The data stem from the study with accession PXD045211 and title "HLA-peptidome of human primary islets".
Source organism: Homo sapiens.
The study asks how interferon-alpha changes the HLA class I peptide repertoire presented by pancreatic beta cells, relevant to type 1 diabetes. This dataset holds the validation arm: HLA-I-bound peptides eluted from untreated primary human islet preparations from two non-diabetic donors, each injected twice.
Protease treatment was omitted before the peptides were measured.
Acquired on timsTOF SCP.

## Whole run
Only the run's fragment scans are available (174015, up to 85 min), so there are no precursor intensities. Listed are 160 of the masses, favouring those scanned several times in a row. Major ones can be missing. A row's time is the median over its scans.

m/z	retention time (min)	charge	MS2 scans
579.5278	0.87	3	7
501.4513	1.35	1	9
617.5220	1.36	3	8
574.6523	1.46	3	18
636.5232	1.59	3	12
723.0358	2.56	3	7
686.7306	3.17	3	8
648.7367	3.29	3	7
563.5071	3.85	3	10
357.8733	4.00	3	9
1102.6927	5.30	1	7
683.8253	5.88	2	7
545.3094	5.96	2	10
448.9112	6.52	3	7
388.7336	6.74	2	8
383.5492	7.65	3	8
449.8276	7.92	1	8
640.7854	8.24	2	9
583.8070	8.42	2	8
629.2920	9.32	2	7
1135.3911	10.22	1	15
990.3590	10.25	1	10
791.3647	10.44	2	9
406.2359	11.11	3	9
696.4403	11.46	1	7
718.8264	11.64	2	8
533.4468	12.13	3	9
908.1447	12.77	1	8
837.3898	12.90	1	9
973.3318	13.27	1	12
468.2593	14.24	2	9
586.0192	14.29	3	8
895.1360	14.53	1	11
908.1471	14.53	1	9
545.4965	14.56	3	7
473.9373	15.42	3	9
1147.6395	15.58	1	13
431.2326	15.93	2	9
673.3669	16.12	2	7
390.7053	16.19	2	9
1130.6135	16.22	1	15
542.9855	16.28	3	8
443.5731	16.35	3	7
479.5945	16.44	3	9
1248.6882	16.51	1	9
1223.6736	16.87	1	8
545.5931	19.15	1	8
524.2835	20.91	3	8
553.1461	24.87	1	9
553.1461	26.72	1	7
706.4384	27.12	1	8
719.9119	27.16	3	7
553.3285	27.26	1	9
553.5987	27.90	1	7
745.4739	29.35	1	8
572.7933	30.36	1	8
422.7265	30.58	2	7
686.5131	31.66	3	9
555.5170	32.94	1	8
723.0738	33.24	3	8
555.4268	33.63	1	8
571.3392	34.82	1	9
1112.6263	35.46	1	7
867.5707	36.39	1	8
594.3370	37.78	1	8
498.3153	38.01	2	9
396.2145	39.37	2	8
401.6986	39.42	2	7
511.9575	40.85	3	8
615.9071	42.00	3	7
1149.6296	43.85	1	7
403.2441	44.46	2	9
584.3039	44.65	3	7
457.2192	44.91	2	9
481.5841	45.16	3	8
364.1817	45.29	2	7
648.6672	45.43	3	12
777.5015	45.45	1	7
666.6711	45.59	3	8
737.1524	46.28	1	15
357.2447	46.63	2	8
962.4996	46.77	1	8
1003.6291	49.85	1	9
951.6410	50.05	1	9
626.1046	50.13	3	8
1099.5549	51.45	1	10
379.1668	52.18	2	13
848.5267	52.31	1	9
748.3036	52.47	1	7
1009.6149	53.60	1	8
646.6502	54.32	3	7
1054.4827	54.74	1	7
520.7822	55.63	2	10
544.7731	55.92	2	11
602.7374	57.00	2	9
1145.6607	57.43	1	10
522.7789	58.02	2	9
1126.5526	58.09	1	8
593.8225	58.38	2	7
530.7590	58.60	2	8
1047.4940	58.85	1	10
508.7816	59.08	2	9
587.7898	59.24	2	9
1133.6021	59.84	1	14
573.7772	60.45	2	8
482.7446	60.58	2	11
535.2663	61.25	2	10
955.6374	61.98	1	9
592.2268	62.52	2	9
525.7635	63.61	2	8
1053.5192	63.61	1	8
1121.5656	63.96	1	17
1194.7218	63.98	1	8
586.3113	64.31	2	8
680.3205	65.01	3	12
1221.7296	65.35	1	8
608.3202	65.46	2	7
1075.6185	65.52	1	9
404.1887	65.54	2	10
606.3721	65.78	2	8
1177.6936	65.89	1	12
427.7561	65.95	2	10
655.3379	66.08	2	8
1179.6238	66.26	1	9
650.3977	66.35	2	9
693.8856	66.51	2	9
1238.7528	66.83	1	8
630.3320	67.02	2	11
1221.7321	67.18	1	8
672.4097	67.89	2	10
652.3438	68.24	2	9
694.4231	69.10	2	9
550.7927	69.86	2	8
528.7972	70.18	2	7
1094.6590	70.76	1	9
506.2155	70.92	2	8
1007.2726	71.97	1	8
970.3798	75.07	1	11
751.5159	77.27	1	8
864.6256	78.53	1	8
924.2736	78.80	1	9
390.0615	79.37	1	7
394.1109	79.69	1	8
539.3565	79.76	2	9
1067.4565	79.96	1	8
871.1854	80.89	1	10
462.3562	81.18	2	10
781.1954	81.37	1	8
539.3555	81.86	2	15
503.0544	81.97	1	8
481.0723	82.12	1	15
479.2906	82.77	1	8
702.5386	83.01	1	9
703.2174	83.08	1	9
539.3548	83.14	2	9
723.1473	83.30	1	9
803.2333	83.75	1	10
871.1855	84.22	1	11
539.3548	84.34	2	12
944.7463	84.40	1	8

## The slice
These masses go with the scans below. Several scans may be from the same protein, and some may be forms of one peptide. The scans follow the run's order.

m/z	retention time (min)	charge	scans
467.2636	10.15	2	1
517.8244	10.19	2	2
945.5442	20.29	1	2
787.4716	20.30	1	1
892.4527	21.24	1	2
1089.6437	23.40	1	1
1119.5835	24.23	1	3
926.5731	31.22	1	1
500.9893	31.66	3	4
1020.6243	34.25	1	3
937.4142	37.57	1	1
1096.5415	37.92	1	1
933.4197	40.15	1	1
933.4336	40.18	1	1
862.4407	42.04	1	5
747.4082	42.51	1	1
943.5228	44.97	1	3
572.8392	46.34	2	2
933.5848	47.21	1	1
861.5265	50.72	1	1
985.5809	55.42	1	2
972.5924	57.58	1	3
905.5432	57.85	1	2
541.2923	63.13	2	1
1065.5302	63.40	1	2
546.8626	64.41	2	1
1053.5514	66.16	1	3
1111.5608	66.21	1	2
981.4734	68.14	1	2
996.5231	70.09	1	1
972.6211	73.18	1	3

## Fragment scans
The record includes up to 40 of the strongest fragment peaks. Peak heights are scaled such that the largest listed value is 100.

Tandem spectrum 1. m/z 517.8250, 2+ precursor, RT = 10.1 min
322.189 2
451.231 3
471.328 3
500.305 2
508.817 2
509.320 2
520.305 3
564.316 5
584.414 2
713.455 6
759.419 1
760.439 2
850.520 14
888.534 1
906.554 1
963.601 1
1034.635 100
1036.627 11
Peak annotations:
b3: 322.189
b4: 451.231
y4: 471.328
p-H2O^2: 508.817
p-H2O^2 iso1: 509.320
b5: 564.316
y5: 584.414
y6: 713.455
b7: 760.439
y7: 850.520
b8: 888.534
y8: 963.601
p: 1034.635
Top hit: ALHEIPVKK
Estimated confidence: 99%
Competing matches: none
From: Insulin-like growth factor-binding protein 7 (IGFBP7, Q16270)

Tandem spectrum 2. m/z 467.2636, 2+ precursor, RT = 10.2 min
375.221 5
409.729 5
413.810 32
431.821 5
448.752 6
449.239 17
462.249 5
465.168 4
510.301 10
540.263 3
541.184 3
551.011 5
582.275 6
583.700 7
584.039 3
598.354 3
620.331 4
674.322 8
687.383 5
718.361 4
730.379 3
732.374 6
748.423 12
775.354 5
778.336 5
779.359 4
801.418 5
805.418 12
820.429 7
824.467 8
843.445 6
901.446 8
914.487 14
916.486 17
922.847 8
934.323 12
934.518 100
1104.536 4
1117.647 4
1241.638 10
Peak annotations: -
Top hit: unassigned

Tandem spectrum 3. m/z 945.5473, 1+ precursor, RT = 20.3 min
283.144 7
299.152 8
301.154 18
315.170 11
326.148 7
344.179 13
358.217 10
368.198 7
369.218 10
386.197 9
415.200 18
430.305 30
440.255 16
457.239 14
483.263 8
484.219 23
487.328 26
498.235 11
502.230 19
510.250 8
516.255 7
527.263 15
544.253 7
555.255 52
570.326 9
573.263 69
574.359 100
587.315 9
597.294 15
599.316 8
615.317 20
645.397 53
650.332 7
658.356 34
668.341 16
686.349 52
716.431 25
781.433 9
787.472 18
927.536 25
Peak annotations:
b4: 301.154
int. SGGL: 315.170
y4: 430.305
y5: 487.328
b7-H2O: 498.235
b8-H2O: 555.255
b8: 573.263
y6: 574.359
y7: 645.397
a9: 658.356
b9-H2O: 668.341
b9: 686.349
y8: 716.431
b10-H2O: 781.433
y9: 787.472
p-H2O: 927.536
Top hit: ASAAASGGLLK
Estimated confidence: 99%
Competing matches: none
From: Deubiquitinating protein VCPIP1 (VCPIP1, Q96JH7)

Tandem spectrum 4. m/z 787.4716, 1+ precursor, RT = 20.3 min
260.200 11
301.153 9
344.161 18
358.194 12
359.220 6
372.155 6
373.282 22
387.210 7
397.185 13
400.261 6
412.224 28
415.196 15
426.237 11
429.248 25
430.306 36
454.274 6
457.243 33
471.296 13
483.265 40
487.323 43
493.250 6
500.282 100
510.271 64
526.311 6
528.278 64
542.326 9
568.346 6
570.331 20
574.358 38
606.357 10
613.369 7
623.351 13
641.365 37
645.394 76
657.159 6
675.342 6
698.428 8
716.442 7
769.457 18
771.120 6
Against scan 3, this peptide measures about 158.08 Da lighter. Shared peaks include that scan's y4, y5, y6, y7 and y8. Moved by the same mass: scan 3's b8 to 415.196 (b6 here), b9 to 528.278 (b7 here).
Peak annotations:
y2: 260.200
b4: 301.153
y3: 373.282
b6-H2O: 397.185
b6: 415.196
y4: 430.306
y5: 487.323
a7: 500.282
b7-H2O: 510.271
b7: 528.278
y6: 574.358
a8: 613.369
b8-H2O: 623.351
b8: 641.365
y7: 645.394
y8-H2O: 698.428
y8: 716.442
p-H2O: 769.457
Top hit: AAASGGLLK
Estimated confidence: 99%
Competing matches: none
From: Deubiquitinating protein VCPIP1 (VCPIP1, Q96JH7)

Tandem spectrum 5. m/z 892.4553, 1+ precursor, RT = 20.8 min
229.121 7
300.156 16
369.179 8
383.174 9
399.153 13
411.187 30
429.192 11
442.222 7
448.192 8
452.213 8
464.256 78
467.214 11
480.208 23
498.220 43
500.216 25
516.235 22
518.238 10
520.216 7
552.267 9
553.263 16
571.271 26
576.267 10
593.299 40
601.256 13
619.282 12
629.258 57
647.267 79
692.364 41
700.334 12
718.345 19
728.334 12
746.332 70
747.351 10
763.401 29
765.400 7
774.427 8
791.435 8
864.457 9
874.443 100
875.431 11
Peak annotations:
int. VE: 229.121
b3: 300.156
b4-H2O: 411.187
b4: 429.192
y4: 464.256
b5-H2O: 498.220
b5: 516.235
y5-NH3: 576.267
y5: 593.299
a6: 619.282
b6-H2O: 629.258
b6: 647.267
y6: 692.364
a7: 718.345
b7-H2O: 728.334
b7: 746.332
y7: 763.401
p-H2O: 874.443
p-NH3: 875.431
Top hit: EAVESMVK
Estimated confidence: 99%
Competing matches: none
From: Protein FAM136A (FAM136A, Q96C01)

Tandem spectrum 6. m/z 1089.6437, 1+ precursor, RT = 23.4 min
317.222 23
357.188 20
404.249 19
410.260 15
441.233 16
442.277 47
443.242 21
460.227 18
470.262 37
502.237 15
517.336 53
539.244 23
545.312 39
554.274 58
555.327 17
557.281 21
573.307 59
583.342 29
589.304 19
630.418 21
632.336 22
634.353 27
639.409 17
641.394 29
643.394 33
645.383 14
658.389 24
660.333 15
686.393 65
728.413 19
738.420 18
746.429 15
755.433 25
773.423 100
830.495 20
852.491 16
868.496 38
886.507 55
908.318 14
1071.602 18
Peak annotations:
y3: 317.222
y4: 404.249
b4: 460.227
y5: 517.336
a5: 545.312
b5: 573.307
y6: 630.418
a6: 658.389
b6: 686.393
b7: 773.423
y8: 830.495
b8-H2O: 868.496
b8: 886.507
Top hit: MKEALLSIGK
Estimated confidence: 99%
Competing matches: none
From: Protein FAM136A (FAM136A, Q96C01)

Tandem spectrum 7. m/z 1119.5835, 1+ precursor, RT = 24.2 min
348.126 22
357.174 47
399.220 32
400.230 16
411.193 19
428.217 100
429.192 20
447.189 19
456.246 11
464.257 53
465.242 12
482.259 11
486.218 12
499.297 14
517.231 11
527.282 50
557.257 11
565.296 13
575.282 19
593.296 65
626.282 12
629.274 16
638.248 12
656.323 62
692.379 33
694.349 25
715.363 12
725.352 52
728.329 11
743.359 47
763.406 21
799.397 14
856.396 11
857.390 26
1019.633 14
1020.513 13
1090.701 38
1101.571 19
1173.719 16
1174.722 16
Relative to scan 5, the neutral mass is about 227.13 Da heavier. Shared peaks include scan 5's y4, y5, y6 and y7. Moved by the same mass: scan 5's b3 to 527.282 (b5 here), b4 to 656.323 (b6 here), b5 to 743.359 (b7 here).
Peak annotations:
int. ESM: 348.126
b3: 357.174
b4: 428.217
int. VESM: 447.189
y4: 464.257
a5: 499.297
b5: 527.282
y5-H2O: 575.282
y5: 593.296
b6: 656.323
y6: 692.379
a7: 715.363
b7-H2O: 725.352
b7: 743.359
y7: 763.406
b8-H2O: 856.396
b8-NH3: 857.390
y9: 1020.513
p-H2O: 1101.571
Top hit: VQEAVESMVK
Estimated confidence: 99%
Competing matches: none
From: Protein FAM136A (FAM136A, Q96C01)

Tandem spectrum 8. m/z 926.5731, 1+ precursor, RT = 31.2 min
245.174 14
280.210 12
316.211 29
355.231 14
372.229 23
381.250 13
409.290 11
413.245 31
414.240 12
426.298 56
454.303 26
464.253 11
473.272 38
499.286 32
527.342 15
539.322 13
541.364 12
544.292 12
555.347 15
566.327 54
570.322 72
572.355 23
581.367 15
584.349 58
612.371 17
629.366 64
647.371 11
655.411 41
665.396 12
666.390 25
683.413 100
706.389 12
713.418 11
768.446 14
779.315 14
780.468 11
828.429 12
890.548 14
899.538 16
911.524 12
Peak annotations:
b4: 355.231
y4: 372.229
b5: 454.303
y5: 473.272
b6: 555.347
y6: 572.355
b7: 612.371
y7: 629.366
a8: 655.411
b8-H2O: 665.396
b8: 683.413
b9: 780.468
Top hit: ALLGVTGAPK
Estimated confidence: 99%
Competing matches: none
From: Deubiquitinating protein VCPIP1 (VCPIP1, Q96JH7)

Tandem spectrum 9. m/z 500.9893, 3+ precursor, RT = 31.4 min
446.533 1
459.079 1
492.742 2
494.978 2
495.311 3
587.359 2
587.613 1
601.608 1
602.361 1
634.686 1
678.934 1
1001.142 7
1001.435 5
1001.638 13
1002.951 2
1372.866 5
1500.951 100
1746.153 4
Peak annotations: -
Top hit: no confident match

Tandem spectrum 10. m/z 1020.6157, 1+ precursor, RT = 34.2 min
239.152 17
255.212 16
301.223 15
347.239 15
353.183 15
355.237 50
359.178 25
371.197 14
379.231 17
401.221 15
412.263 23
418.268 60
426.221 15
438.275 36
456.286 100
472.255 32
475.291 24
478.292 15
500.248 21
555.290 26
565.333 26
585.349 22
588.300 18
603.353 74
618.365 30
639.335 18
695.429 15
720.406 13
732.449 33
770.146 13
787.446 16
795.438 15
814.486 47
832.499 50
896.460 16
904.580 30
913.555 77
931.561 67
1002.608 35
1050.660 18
Peak annotations:
b3: 355.237
y4: 418.268
b4-H2O: 438.275
b4: 456.286
y5: 565.333
b5-H2O: 585.349
b5: 603.353
b7-H2O: 814.486
b7: 832.499
b8-H2O: 913.555
b8: 931.561
p-H2O: 1002.608
Top hit: ILQTFKTVA
Estimated confidence: 99%
Competing matches: none
From: Programmed cell death protein 10 (PDCD10, Q9BUL8)

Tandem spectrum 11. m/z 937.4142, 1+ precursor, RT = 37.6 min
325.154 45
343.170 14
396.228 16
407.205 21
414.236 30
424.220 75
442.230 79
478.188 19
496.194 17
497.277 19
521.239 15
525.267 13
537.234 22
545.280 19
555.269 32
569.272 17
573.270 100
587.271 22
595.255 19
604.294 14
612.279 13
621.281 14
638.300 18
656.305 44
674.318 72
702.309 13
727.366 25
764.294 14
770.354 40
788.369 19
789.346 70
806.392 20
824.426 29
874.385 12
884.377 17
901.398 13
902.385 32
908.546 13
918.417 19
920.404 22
Peak annotations:
b4-H2O: 325.154
b4: 343.170
a5: 414.236
b5-H2O: 424.220
b5: 442.230
y4-H2O: 478.188
y4: 496.194
a6: 545.280
b6-H2O: 555.269
b6: 573.270
y5: 595.255
b7-H2O: 656.305
b7: 674.318
b8-H2O: 770.354
b8: 788.369
p-NH3: 920.404
Top hit: SPASVMTNM
Estimated confidence: 99%
Competing matches: none
From: TSC22 domain family protein 1 (TSC22D1, Q15714)

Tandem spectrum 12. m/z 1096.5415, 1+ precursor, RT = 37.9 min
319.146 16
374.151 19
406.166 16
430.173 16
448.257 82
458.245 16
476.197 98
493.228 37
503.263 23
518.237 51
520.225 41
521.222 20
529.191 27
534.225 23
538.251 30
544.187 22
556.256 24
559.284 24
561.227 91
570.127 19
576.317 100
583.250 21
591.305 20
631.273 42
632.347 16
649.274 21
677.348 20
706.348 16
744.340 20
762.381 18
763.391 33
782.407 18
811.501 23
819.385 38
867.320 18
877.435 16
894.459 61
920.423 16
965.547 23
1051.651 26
Peak annotations:
int. NGF: 319.146
b4: 374.151
y4: 448.257
a5: 493.228
b5: 521.222
y5-NH3: 559.284
y5: 576.317
b6-H2O: 631.273
b6: 649.274
y6-NH3: 706.348
b7-H2O: 744.340
b7: 762.381
y7-NH3: 763.391
b8: 819.385
y8-NH3: 877.435
y8: 894.459
Top hit: AMNGFQIGMK
Estimated confidence: 99%
Competing matches: none
From: CUGBP Elav-like family member 3 (CELF3, Q5SZQ8) (or a close relative)

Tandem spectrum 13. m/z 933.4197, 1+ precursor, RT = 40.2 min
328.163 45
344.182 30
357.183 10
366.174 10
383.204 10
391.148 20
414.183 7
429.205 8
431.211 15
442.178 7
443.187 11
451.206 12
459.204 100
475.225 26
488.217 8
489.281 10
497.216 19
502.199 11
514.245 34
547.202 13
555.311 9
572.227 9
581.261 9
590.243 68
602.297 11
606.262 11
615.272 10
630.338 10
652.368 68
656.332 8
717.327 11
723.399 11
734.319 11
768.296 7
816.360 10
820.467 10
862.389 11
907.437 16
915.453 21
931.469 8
Peak annotations:
b3: 328.163
y3: 344.182
int. QMM: 391.148
a4: 431.211
b4-NH3: 442.178
b4: 459.204
y4: 475.225
b5-H2O: 572.227
b5: 590.243
y5: 606.262
y6: 734.319
b7: 816.360
y7: 862.389
Top hit: AQQMMPEV
Estimated confidence: 99%
Competing matches: none
From: V-type proton ATPase subunit E 1 (ATP6V1E1, P36543)

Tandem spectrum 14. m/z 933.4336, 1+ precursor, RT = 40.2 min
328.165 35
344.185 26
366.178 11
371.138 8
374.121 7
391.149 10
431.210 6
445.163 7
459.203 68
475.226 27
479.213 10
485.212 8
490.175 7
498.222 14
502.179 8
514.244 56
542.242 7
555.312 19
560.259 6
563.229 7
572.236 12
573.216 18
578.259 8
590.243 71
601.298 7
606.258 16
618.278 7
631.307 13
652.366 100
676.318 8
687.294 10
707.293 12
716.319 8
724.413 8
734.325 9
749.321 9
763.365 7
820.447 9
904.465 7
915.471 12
Same precursor as scan 13 and at about the same time. Shared peaks include that scan's b3, b4, b5, y3, y4, y5 and y6.
Peak annotations:
b3: 328.165
y3: 344.185
int. QMM: 391.149
a4: 431.210
b4: 459.203
y4: 475.226
b5-H2O: 572.236
b5-NH3: 573.216
b5: 590.243
y5: 606.258
b6: 687.294
y6-H2O: 716.319
y6: 734.325
Top hit: AQQMMPEV
Estimated confidence: 99%
Competing matches: none
From: V-type proton ATPase subunit E 1 (ATP6V1E1, P36543)

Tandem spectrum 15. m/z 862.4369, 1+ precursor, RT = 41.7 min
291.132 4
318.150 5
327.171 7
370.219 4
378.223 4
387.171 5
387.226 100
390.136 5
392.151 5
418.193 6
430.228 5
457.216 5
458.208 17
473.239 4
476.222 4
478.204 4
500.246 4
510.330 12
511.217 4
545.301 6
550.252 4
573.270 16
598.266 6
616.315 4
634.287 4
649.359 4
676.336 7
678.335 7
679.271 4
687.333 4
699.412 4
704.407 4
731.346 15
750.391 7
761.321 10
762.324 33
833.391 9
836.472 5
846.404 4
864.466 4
Peak annotations:
b3: 318.150
int. SAPA: 327.171
b4-H2O: 387.171
y4: 387.226
b5-H2O: 458.208
b5: 476.222
y6: 545.301
b6: 573.270
y7: 676.336
b8: 731.346
Top hit: SVMSAPASL
Estimated confidence: 99%
Competing matches: none
From: Solute carrier family 28 member 3 (SLC28A3, Q9HAS3)

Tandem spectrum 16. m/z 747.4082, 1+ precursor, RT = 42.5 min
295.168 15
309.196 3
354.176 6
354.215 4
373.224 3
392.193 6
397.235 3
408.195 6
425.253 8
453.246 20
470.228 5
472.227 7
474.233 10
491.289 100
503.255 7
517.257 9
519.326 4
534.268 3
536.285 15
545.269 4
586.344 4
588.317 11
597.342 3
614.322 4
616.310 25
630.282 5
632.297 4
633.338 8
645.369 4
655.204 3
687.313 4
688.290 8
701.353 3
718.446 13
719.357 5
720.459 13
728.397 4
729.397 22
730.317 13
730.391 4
Peak annotations:
y2: 295.168
b5: 354.176
a6: 425.253
b6: 453.246
y4: 491.289
a7: 588.317
b7: 616.310
p-H2O: 729.397
p-NH3: 730.391
Top hit: GAGAPVYL
Estimated confidence: 99%
Competing matches: none
From: Histone H2A type 2-B (H2AC21, Q8IUE6) (or a close relative)

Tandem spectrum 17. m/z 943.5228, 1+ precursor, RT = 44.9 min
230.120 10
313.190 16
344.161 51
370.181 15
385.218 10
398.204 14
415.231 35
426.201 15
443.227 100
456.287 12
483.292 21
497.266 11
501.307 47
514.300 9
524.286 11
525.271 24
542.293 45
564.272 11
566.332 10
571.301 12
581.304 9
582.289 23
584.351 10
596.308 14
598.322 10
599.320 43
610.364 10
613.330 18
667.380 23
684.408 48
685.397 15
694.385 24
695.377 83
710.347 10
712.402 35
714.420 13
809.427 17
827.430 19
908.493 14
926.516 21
Peak annotations:
b2: 230.120
int. NVV: 313.190
b3: 344.161
y4-NH3: 385.218
a4: 415.231
b4-NH3: 426.201
b4: 443.227
y5: 501.307
a5: 514.300
b5-H2O: 524.286
b5-NH3: 525.271
b5: 542.293
b6-H2O: 581.304
b6-NH3: 582.289
b6: 599.320
a7: 684.408
b7-H2O: 694.385
b7-NH3: 695.377
b7: 712.402
y7: 714.420
b8-NH3: 809.427
p-NH3: 926.516
Top hit: TQNVVGLNV
Estimated confidence: 99%
Competing matches: none
From: Forkhead box protein O3 (FOXO3, O43524)

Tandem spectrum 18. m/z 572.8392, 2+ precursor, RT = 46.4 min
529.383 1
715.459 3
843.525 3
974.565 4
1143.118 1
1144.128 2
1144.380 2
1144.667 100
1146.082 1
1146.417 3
Peak annotations:
y4: 529.383
y5: 715.459
y6: 843.525
y7: 974.565
p: 1144.667
Top hit: GLMQWIIRK
Estimated confidence: 90%
Competing matches: none
From: Solute carrier family 28 member 3 (SLC28A3, Q9HAS3)

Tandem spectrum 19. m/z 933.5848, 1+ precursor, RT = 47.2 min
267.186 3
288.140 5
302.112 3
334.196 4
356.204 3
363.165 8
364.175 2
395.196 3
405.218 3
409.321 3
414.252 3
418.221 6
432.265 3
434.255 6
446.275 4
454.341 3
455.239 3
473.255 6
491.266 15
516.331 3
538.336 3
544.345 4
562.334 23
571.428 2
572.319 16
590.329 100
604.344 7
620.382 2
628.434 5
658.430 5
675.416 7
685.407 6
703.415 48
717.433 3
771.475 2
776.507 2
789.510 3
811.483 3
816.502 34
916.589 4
Peak annotations:
b4: 363.165
b4 iso1: 364.175
int. FGKV: 432.265
int. KVIL: 454.341
b5-H2O: 473.255
b5: 491.266
a6: 562.334
y5: 571.428
b6-H2O: 572.319
b6: 590.329
y6: 628.434
a7: 675.416
b7-H2O: 685.407
b7: 703.415
b8: 816.502
Top hit: GTFGKVILV
Estimated confidence: 99%
Competing matches: none
From: RAC-beta serine/threonine-protein kinase (AKT2, P31751) (or a close relative)

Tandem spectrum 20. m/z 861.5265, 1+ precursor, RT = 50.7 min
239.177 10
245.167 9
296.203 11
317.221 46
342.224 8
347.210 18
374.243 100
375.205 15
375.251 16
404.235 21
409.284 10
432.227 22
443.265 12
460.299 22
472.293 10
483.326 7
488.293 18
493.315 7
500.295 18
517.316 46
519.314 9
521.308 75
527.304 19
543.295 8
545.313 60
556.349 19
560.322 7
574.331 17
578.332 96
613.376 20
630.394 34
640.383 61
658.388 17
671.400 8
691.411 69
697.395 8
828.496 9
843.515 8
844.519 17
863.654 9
Peak annotations:
y3: 317.221
y4: 374.243
int. LGFG: 375.205
y4 iso1: 375.251
a5: 460.299
b5: 488.293
a6: 517.316
y5: 521.308
b6-H2O: 527.304
b6: 545.313
y6: 578.332
a7: 630.394
b7-H2O: 640.383
b7: 658.388
y7: 691.411
b8-H2O: 697.395
p-H2O: 843.515
p-NH3: 844.519
Top hit: GLLGFGLGK
Estimated confidence: 99%
Competing matches: none
From: OCIA domain-containing protein 2 (OCIAD2, Q56VL3)

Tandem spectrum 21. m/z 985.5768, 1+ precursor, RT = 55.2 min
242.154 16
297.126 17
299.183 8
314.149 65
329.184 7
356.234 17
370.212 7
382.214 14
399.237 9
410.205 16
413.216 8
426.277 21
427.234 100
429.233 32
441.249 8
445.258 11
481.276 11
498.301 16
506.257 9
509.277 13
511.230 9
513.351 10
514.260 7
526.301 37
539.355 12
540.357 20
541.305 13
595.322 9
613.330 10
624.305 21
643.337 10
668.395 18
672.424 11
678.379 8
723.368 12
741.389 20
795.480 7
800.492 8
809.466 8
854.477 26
Peak annotations:
int. QL: 242.154
b3: 314.149
int. SQL: 329.184
int. QQL: 370.212
a4: 399.237
b4-NH3: 410.205
b4: 427.234
a5: 498.301
b5-NH3: 509.277
b5: 526.301
b6-H2O: 595.322
b6: 613.330
y6: 672.424
b7-H2O: 723.368
b7: 741.389
y7: 800.492
b8: 854.477
Top hit: GQQLVSQLL
Estimated confidence: 98%
Competing matches: none
From: Transportin-3 (TNPO3, Q9Y5L0)

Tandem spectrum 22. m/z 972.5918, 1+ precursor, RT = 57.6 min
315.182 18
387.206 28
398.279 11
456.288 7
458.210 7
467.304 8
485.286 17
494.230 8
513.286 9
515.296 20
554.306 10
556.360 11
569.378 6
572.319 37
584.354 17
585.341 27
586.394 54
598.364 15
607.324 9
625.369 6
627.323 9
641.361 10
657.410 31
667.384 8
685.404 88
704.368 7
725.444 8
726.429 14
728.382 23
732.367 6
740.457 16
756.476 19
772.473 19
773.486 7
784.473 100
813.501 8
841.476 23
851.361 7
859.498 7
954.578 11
Peak annotations:
int. WK: 315.182
b3: 387.206
int. KGLV: 398.279
int. LWKG: 485.286
b4: 515.296
b5-H2O: 554.306
b5: 572.319
y6: 586.394
a6: 657.410
b6: 685.404
a7: 756.476
y7: 772.473
y7 iso1: 773.486
b7: 784.473
p-H2O: 954.578
Top hit: SLWKGLVGI
Estimated confidence: 99%
Competing matches: none
From: ER membrane protein complex subunit 5 (MMGT1, Q8N4V1)

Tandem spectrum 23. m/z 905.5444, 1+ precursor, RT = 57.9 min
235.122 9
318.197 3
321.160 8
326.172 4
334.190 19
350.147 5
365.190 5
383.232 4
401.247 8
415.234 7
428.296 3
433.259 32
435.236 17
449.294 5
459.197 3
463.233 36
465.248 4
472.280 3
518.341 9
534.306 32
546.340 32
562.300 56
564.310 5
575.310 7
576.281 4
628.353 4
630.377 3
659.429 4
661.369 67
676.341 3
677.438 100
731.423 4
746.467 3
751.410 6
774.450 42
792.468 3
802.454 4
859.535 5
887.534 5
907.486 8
Peak annotations:
int. PH: 235.122
b3: 326.172
int. PHV: 334.190
int. DPH: 350.147
int. PHVV: 433.259
a4: 435.236
int. HVVL: 449.294
b4: 463.233
a5: 534.306
int. PHVVL: 546.340
b5: 562.300
b6: 661.369
y6: 677.438
a7: 746.467
b7: 774.450
y7: 792.468
p-H2O: 887.534
Top hit: LDPHVVLL
Estimated confidence: 99%
Competing matches: none
From: Nuclear pore complex protein Nup88 (NUP88, Q99567)

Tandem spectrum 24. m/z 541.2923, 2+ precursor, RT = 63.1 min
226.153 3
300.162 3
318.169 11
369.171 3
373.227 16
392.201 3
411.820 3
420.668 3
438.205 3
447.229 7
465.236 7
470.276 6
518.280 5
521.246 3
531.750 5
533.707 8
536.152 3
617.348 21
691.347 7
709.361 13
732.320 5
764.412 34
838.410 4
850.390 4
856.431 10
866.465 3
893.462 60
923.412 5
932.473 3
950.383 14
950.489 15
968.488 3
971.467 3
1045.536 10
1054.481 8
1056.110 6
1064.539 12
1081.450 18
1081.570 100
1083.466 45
Peak annotations:
b2: 226.153
y3-H2O: 300.162
y3: 318.169
b3: 373.227
int. FPF: 392.201
b7^2: 447.229
y4: 465.236
b4: 470.276
int. PFFE: 521.246
b5: 617.348
y6-H2O: 691.347
y6: 709.361
b6: 764.412
y7-H2O: 838.410
y7: 856.431
b7: 893.462
b8-H2O: 932.473
b8: 950.489
p: 1081.570
Top hit: KPFPFFEGL
Estimated confidence: 99%
Competing matches: none
From: Sp110 nuclear body protein (SP110, Q9HB58)

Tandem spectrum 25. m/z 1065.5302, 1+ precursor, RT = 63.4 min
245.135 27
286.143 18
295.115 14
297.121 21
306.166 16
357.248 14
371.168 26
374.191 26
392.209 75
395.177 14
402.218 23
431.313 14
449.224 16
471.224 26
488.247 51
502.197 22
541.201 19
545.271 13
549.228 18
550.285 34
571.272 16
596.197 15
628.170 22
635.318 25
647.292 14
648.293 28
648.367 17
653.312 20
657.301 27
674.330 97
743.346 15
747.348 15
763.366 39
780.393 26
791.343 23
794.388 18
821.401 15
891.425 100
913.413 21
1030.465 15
Peak annotations:
b2: 245.135
int. GQQG: 371.168
b3: 392.209
y5-NH3: 471.224
y5: 488.247
b5: 635.318
y6-NH3: 657.301
y6: 674.330
b6: 763.366
y7: 821.401
b7: 891.425
Top hit: MLFWGQQGV
Estimated confidence: 99%
Competing matches: none
From: Protein sel-1 homolog 3 (SEL1L3, Q68CR1)

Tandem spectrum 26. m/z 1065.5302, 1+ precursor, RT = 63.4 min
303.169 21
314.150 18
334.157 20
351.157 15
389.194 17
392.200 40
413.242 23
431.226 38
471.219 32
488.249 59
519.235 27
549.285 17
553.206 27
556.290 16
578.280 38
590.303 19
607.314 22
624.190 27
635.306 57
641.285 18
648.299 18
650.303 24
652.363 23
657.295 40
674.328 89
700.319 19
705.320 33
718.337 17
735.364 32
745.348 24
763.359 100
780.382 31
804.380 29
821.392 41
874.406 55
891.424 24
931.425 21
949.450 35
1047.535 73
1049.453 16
The same precursor as scan 25 and at about the same time. Shared peaks include scan 25's b3, b5, b6, b7, y5, y6 and y7.
Peak annotations:
y3: 303.169
int. GQQ: 314.150
int. FW: 334.157
b3: 392.200
y4: 431.226
y5-NH3: 471.219
y5: 488.249
int. FWGQ: 519.235
b4: 578.280
a5: 607.314
b5: 635.306
y6-NH3: 657.295
y6: 674.328
a6: 735.364
b6-H2O: 745.348
b6: 763.359
y7-NH3: 804.380
y7: 821.392
b7-NH3: 874.406
b7: 891.424
b8-NH3: 931.425
p-H2O: 1047.535
Top hit: MLFWGQQGV
Estimated confidence: 99%
Competing matches: none
From: Protein sel-1 homolog 3 (SEL1L3, Q68CR1)

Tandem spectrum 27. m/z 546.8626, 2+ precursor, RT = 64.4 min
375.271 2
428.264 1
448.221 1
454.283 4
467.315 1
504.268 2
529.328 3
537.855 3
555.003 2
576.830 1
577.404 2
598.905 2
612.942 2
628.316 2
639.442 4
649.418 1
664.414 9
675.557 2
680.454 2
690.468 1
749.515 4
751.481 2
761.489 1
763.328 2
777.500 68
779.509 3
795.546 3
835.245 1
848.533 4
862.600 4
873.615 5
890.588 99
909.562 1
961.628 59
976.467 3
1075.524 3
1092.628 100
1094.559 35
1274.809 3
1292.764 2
Peak annotations:
b4: 454.283
p-H2O^2: 537.855
y6: 639.442
b6: 664.414
int. PLRPLL: 690.468
a7: 749.515
b7: 777.500
y7: 795.546
a8: 862.600
b8: 890.588
b9: 961.628
Top hit: SPLRPLLLAL
Estimated confidence: 99%
Competing matches: none
From: Syncollin (SYCN, Q0VAF6)

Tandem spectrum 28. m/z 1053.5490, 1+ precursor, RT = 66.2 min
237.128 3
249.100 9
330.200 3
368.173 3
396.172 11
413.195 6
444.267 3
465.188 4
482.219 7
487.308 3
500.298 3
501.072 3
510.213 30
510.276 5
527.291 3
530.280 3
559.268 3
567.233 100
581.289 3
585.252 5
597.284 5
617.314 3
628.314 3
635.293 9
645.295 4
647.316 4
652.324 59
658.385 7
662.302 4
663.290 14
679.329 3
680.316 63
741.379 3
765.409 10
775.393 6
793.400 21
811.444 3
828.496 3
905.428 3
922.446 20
Peak annotations:
b2: 249.100
a3: 368.173
b3: 396.172
a4: 482.219
y4: 487.308
b4: 510.213
b5: 567.233
a6: 652.324
y6: 658.385
b6-H2O: 662.302
b6-NH3: 663.290
b6: 680.316
a7: 765.409
b7-H2O: 775.393
b7: 793.400
b8-NH3: 905.428
b8: 922.446
Top hit: [Gln->pyro-Glu]-QHFNGLLEI
Estimated confidence: 99%
Competing matches: none
From: Transportin-3 (TNPO3, Q9Y5L0)

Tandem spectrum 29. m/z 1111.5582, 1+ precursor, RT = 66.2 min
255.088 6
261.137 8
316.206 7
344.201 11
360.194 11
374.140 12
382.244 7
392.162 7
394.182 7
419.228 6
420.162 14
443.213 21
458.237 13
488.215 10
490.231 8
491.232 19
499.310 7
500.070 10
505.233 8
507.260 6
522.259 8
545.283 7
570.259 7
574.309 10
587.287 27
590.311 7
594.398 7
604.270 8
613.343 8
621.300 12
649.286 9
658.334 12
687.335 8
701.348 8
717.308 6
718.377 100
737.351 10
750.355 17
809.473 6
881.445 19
Peak annotations:
y2: 261.137
int. PVF: 344.201
int. YPV: 360.194
int. MYP: 392.162
b3: 394.182
int. PVFN: 458.237
int. VFNE: 490.231
b4: 491.232
y4-NH3: 505.233
int. YPVF: 507.260
y4: 522.259
int. PVFNE: 587.287
b5: 590.311
y5: 621.300
y6-NH3: 701.348
y6: 718.377
b6: 737.351
y7: 881.445
Top hit: VMYPVFNEL
Estimated confidence: 99%
Competing matches: none
From: Programmed cell death protein 10 (PDCD10, Q9BUL8)

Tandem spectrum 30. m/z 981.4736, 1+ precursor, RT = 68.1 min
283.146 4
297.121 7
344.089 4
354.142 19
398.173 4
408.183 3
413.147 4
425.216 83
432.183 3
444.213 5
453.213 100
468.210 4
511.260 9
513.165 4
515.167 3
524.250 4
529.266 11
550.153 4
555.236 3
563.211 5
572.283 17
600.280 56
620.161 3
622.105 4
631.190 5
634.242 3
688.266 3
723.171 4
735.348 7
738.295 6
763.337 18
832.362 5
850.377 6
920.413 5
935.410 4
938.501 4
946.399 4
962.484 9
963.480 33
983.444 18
Peak annotations:
b3: 297.121
b4: 354.142
int. FYS: 398.173
a5: 425.216
b5: 453.213
y4-H2O: 511.260
y4: 529.266
a6: 572.283
b6: 600.280
a7: 735.348
b7: 763.337
b8-H2O: 832.362
b8: 850.377
Top hit: [Gln->pyro-Glu]-QQGGVFYSI
Estimated confidence: 99%
Competing matches: none
From: Deubiquitinating protein VCPIP1 (VCPIP1, Q96JH7)

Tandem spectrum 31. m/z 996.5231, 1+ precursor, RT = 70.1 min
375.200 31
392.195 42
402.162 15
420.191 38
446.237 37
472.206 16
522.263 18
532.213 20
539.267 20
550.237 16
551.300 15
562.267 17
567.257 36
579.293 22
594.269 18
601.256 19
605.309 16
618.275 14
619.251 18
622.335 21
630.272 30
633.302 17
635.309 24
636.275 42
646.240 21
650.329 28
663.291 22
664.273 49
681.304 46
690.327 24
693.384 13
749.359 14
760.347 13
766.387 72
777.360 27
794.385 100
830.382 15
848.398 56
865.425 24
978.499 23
Peak annotations:
int. FNL: 375.200
a4: 392.195
b4: 420.191
int. FNLA: 446.237
a5: 539.267
b5-NH3: 550.237
b5: 567.257
b6-H2O: 663.291
b6-NH3: 664.273
b6: 681.304
a7: 766.387
b7-NH3: 777.360
b7: 794.385
b8-NH3: 848.398
b8: 865.425
p-H2O: 978.499
Top hit: SQGFFNLAL
Estimated confidence: 99%
Competing matches: none
From: Protein sel-1 homolog 3 (SEL1L3, Q68CR1)

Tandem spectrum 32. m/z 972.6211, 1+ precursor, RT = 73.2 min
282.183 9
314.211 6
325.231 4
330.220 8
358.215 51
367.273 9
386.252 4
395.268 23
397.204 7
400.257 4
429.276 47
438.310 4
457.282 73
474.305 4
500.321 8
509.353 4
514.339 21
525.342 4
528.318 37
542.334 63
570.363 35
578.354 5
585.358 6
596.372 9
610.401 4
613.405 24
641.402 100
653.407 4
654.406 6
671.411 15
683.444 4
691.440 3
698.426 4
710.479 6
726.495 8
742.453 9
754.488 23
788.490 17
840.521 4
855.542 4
Peak annotations:
b3: 282.183
y3-H2O: 314.211
int. PLF: 358.215
a4: 367.273
b4: 395.268
int. PLFV: 457.282
a5: 514.339
b5: 542.334
int. PLFVI: 570.363
y5: 578.354
a6: 613.405
b6: 641.402
int. PLFVIT: 671.411
y6: 691.440
a7: 726.495
b7: 754.488
y7: 788.490
b8: 855.542
Top hit: ALPLFVITV
Estimated confidence: 99%
Competing matches: none
From: Solute carrier family 28 member 3 (SLC28A3, Q9HAS3)

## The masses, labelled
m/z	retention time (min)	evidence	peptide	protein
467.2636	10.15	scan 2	unknown	-
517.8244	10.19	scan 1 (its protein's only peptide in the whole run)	ALHEIPVKK	IGFBP7 (rests on one peptide)
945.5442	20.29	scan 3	ASAAASGGLLK	VCPIP1
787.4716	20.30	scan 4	AAASGGLLK	VCPIP1
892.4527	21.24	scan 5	EAVESMVK	FAM136A
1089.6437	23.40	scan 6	MKEALLSIGK	FAM136A
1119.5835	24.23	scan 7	VQEAVESMVK	FAM136A
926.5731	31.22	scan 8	ALLGVTGAPK	VCPIP1
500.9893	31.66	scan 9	unknown	-
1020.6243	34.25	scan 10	ILQTFKTVA	PDCD10
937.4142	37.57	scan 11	SPASVMTNM	TSC22D1
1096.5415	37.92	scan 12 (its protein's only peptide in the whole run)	AMNGFQIGMK	CELF3 (or a close relative) (rests on one peptide)
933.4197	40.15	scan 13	AQQMMPEV	ATP6V1E1
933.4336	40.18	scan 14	AQQMMPEV	ATP6V1E1
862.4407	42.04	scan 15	SVMSAPASL	SLC28A3
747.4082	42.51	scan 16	GAGAPVYL	H2AC21 (or a close relative)
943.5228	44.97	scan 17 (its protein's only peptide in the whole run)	TQNVVGLNV	FOXO3 (rests on one peptide)
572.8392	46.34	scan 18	GLMQWIIRK	SLC28A3
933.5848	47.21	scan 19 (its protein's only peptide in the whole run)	GTFGKVILV	AKT2 (or a close relative) (rests on one peptide)
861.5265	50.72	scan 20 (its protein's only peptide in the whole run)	GLLGFGLGK	OCIAD2 (rests on one peptide)
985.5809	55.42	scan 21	GQQLVSQLL	TNPO3
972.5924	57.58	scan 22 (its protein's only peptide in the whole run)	SLWKGLVGI	MMGT1 (rests on one peptide)
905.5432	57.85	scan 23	LDPHVVLL	NUP88
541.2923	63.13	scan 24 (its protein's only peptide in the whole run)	KPFPFFEGL	SP110 (rests on one peptide)
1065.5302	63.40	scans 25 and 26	MLFWGQQGV	SEL1L3
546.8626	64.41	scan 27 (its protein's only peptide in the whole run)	SPLRPLLLAL	SYCN (rests on one peptide)
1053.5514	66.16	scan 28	[Gln->pyro-Glu]-QHFNGLLEI	TNPO3
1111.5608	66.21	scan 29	VMYPVFNEL	PDCD10
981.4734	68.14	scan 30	[Gln->pyro-Glu]-QQGGVFYSI	VCPIP1
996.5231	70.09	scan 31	SQGFFNLAL	SEL1L3
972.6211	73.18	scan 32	ALPLFVITV	SLC28A3

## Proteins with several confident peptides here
- Scans 3, 4, 8 and 30: 4 peptides of Deubiquitinating protein VCPIP1 (VCPIP1, Q96JH7). These scans cover residues 28-38, 102-111 and 919-927 of its 1222 residues.
- Scans 5, 6 and 7: 3 peptides of Protein FAM136A (FAM136A, Q96C01). These scans cover residues 9-18 and 129-138 of its 138 residues.
- Scans 10 and 29: 2 peptides of Programmed cell death protein 10 (PDCD10, Q9BUL8). These scans cover residues 25-33 and 204-212 of its 212 residues.
- Scans 15, 18 and 32: 3 peptides of Solute carrier family 28 member 3 (SLC28A3, Q9HAS3). These scans cover residues 128-136, 306-314 and 393-401 of its 691 residues.
- Scans 21 and 28: 2 peptides of Transportin-3 (TNPO3, Q9Y5L0). These scans cover residues 536-544 and 830-838 of its 923 residues.
- Scans 25, 26 and 31: 2 peptides of Protein sel-1 homolog 3 (SEL1L3, Q68CR1). These scans cover residues 698-706 and 984-992 of its 1132 residues.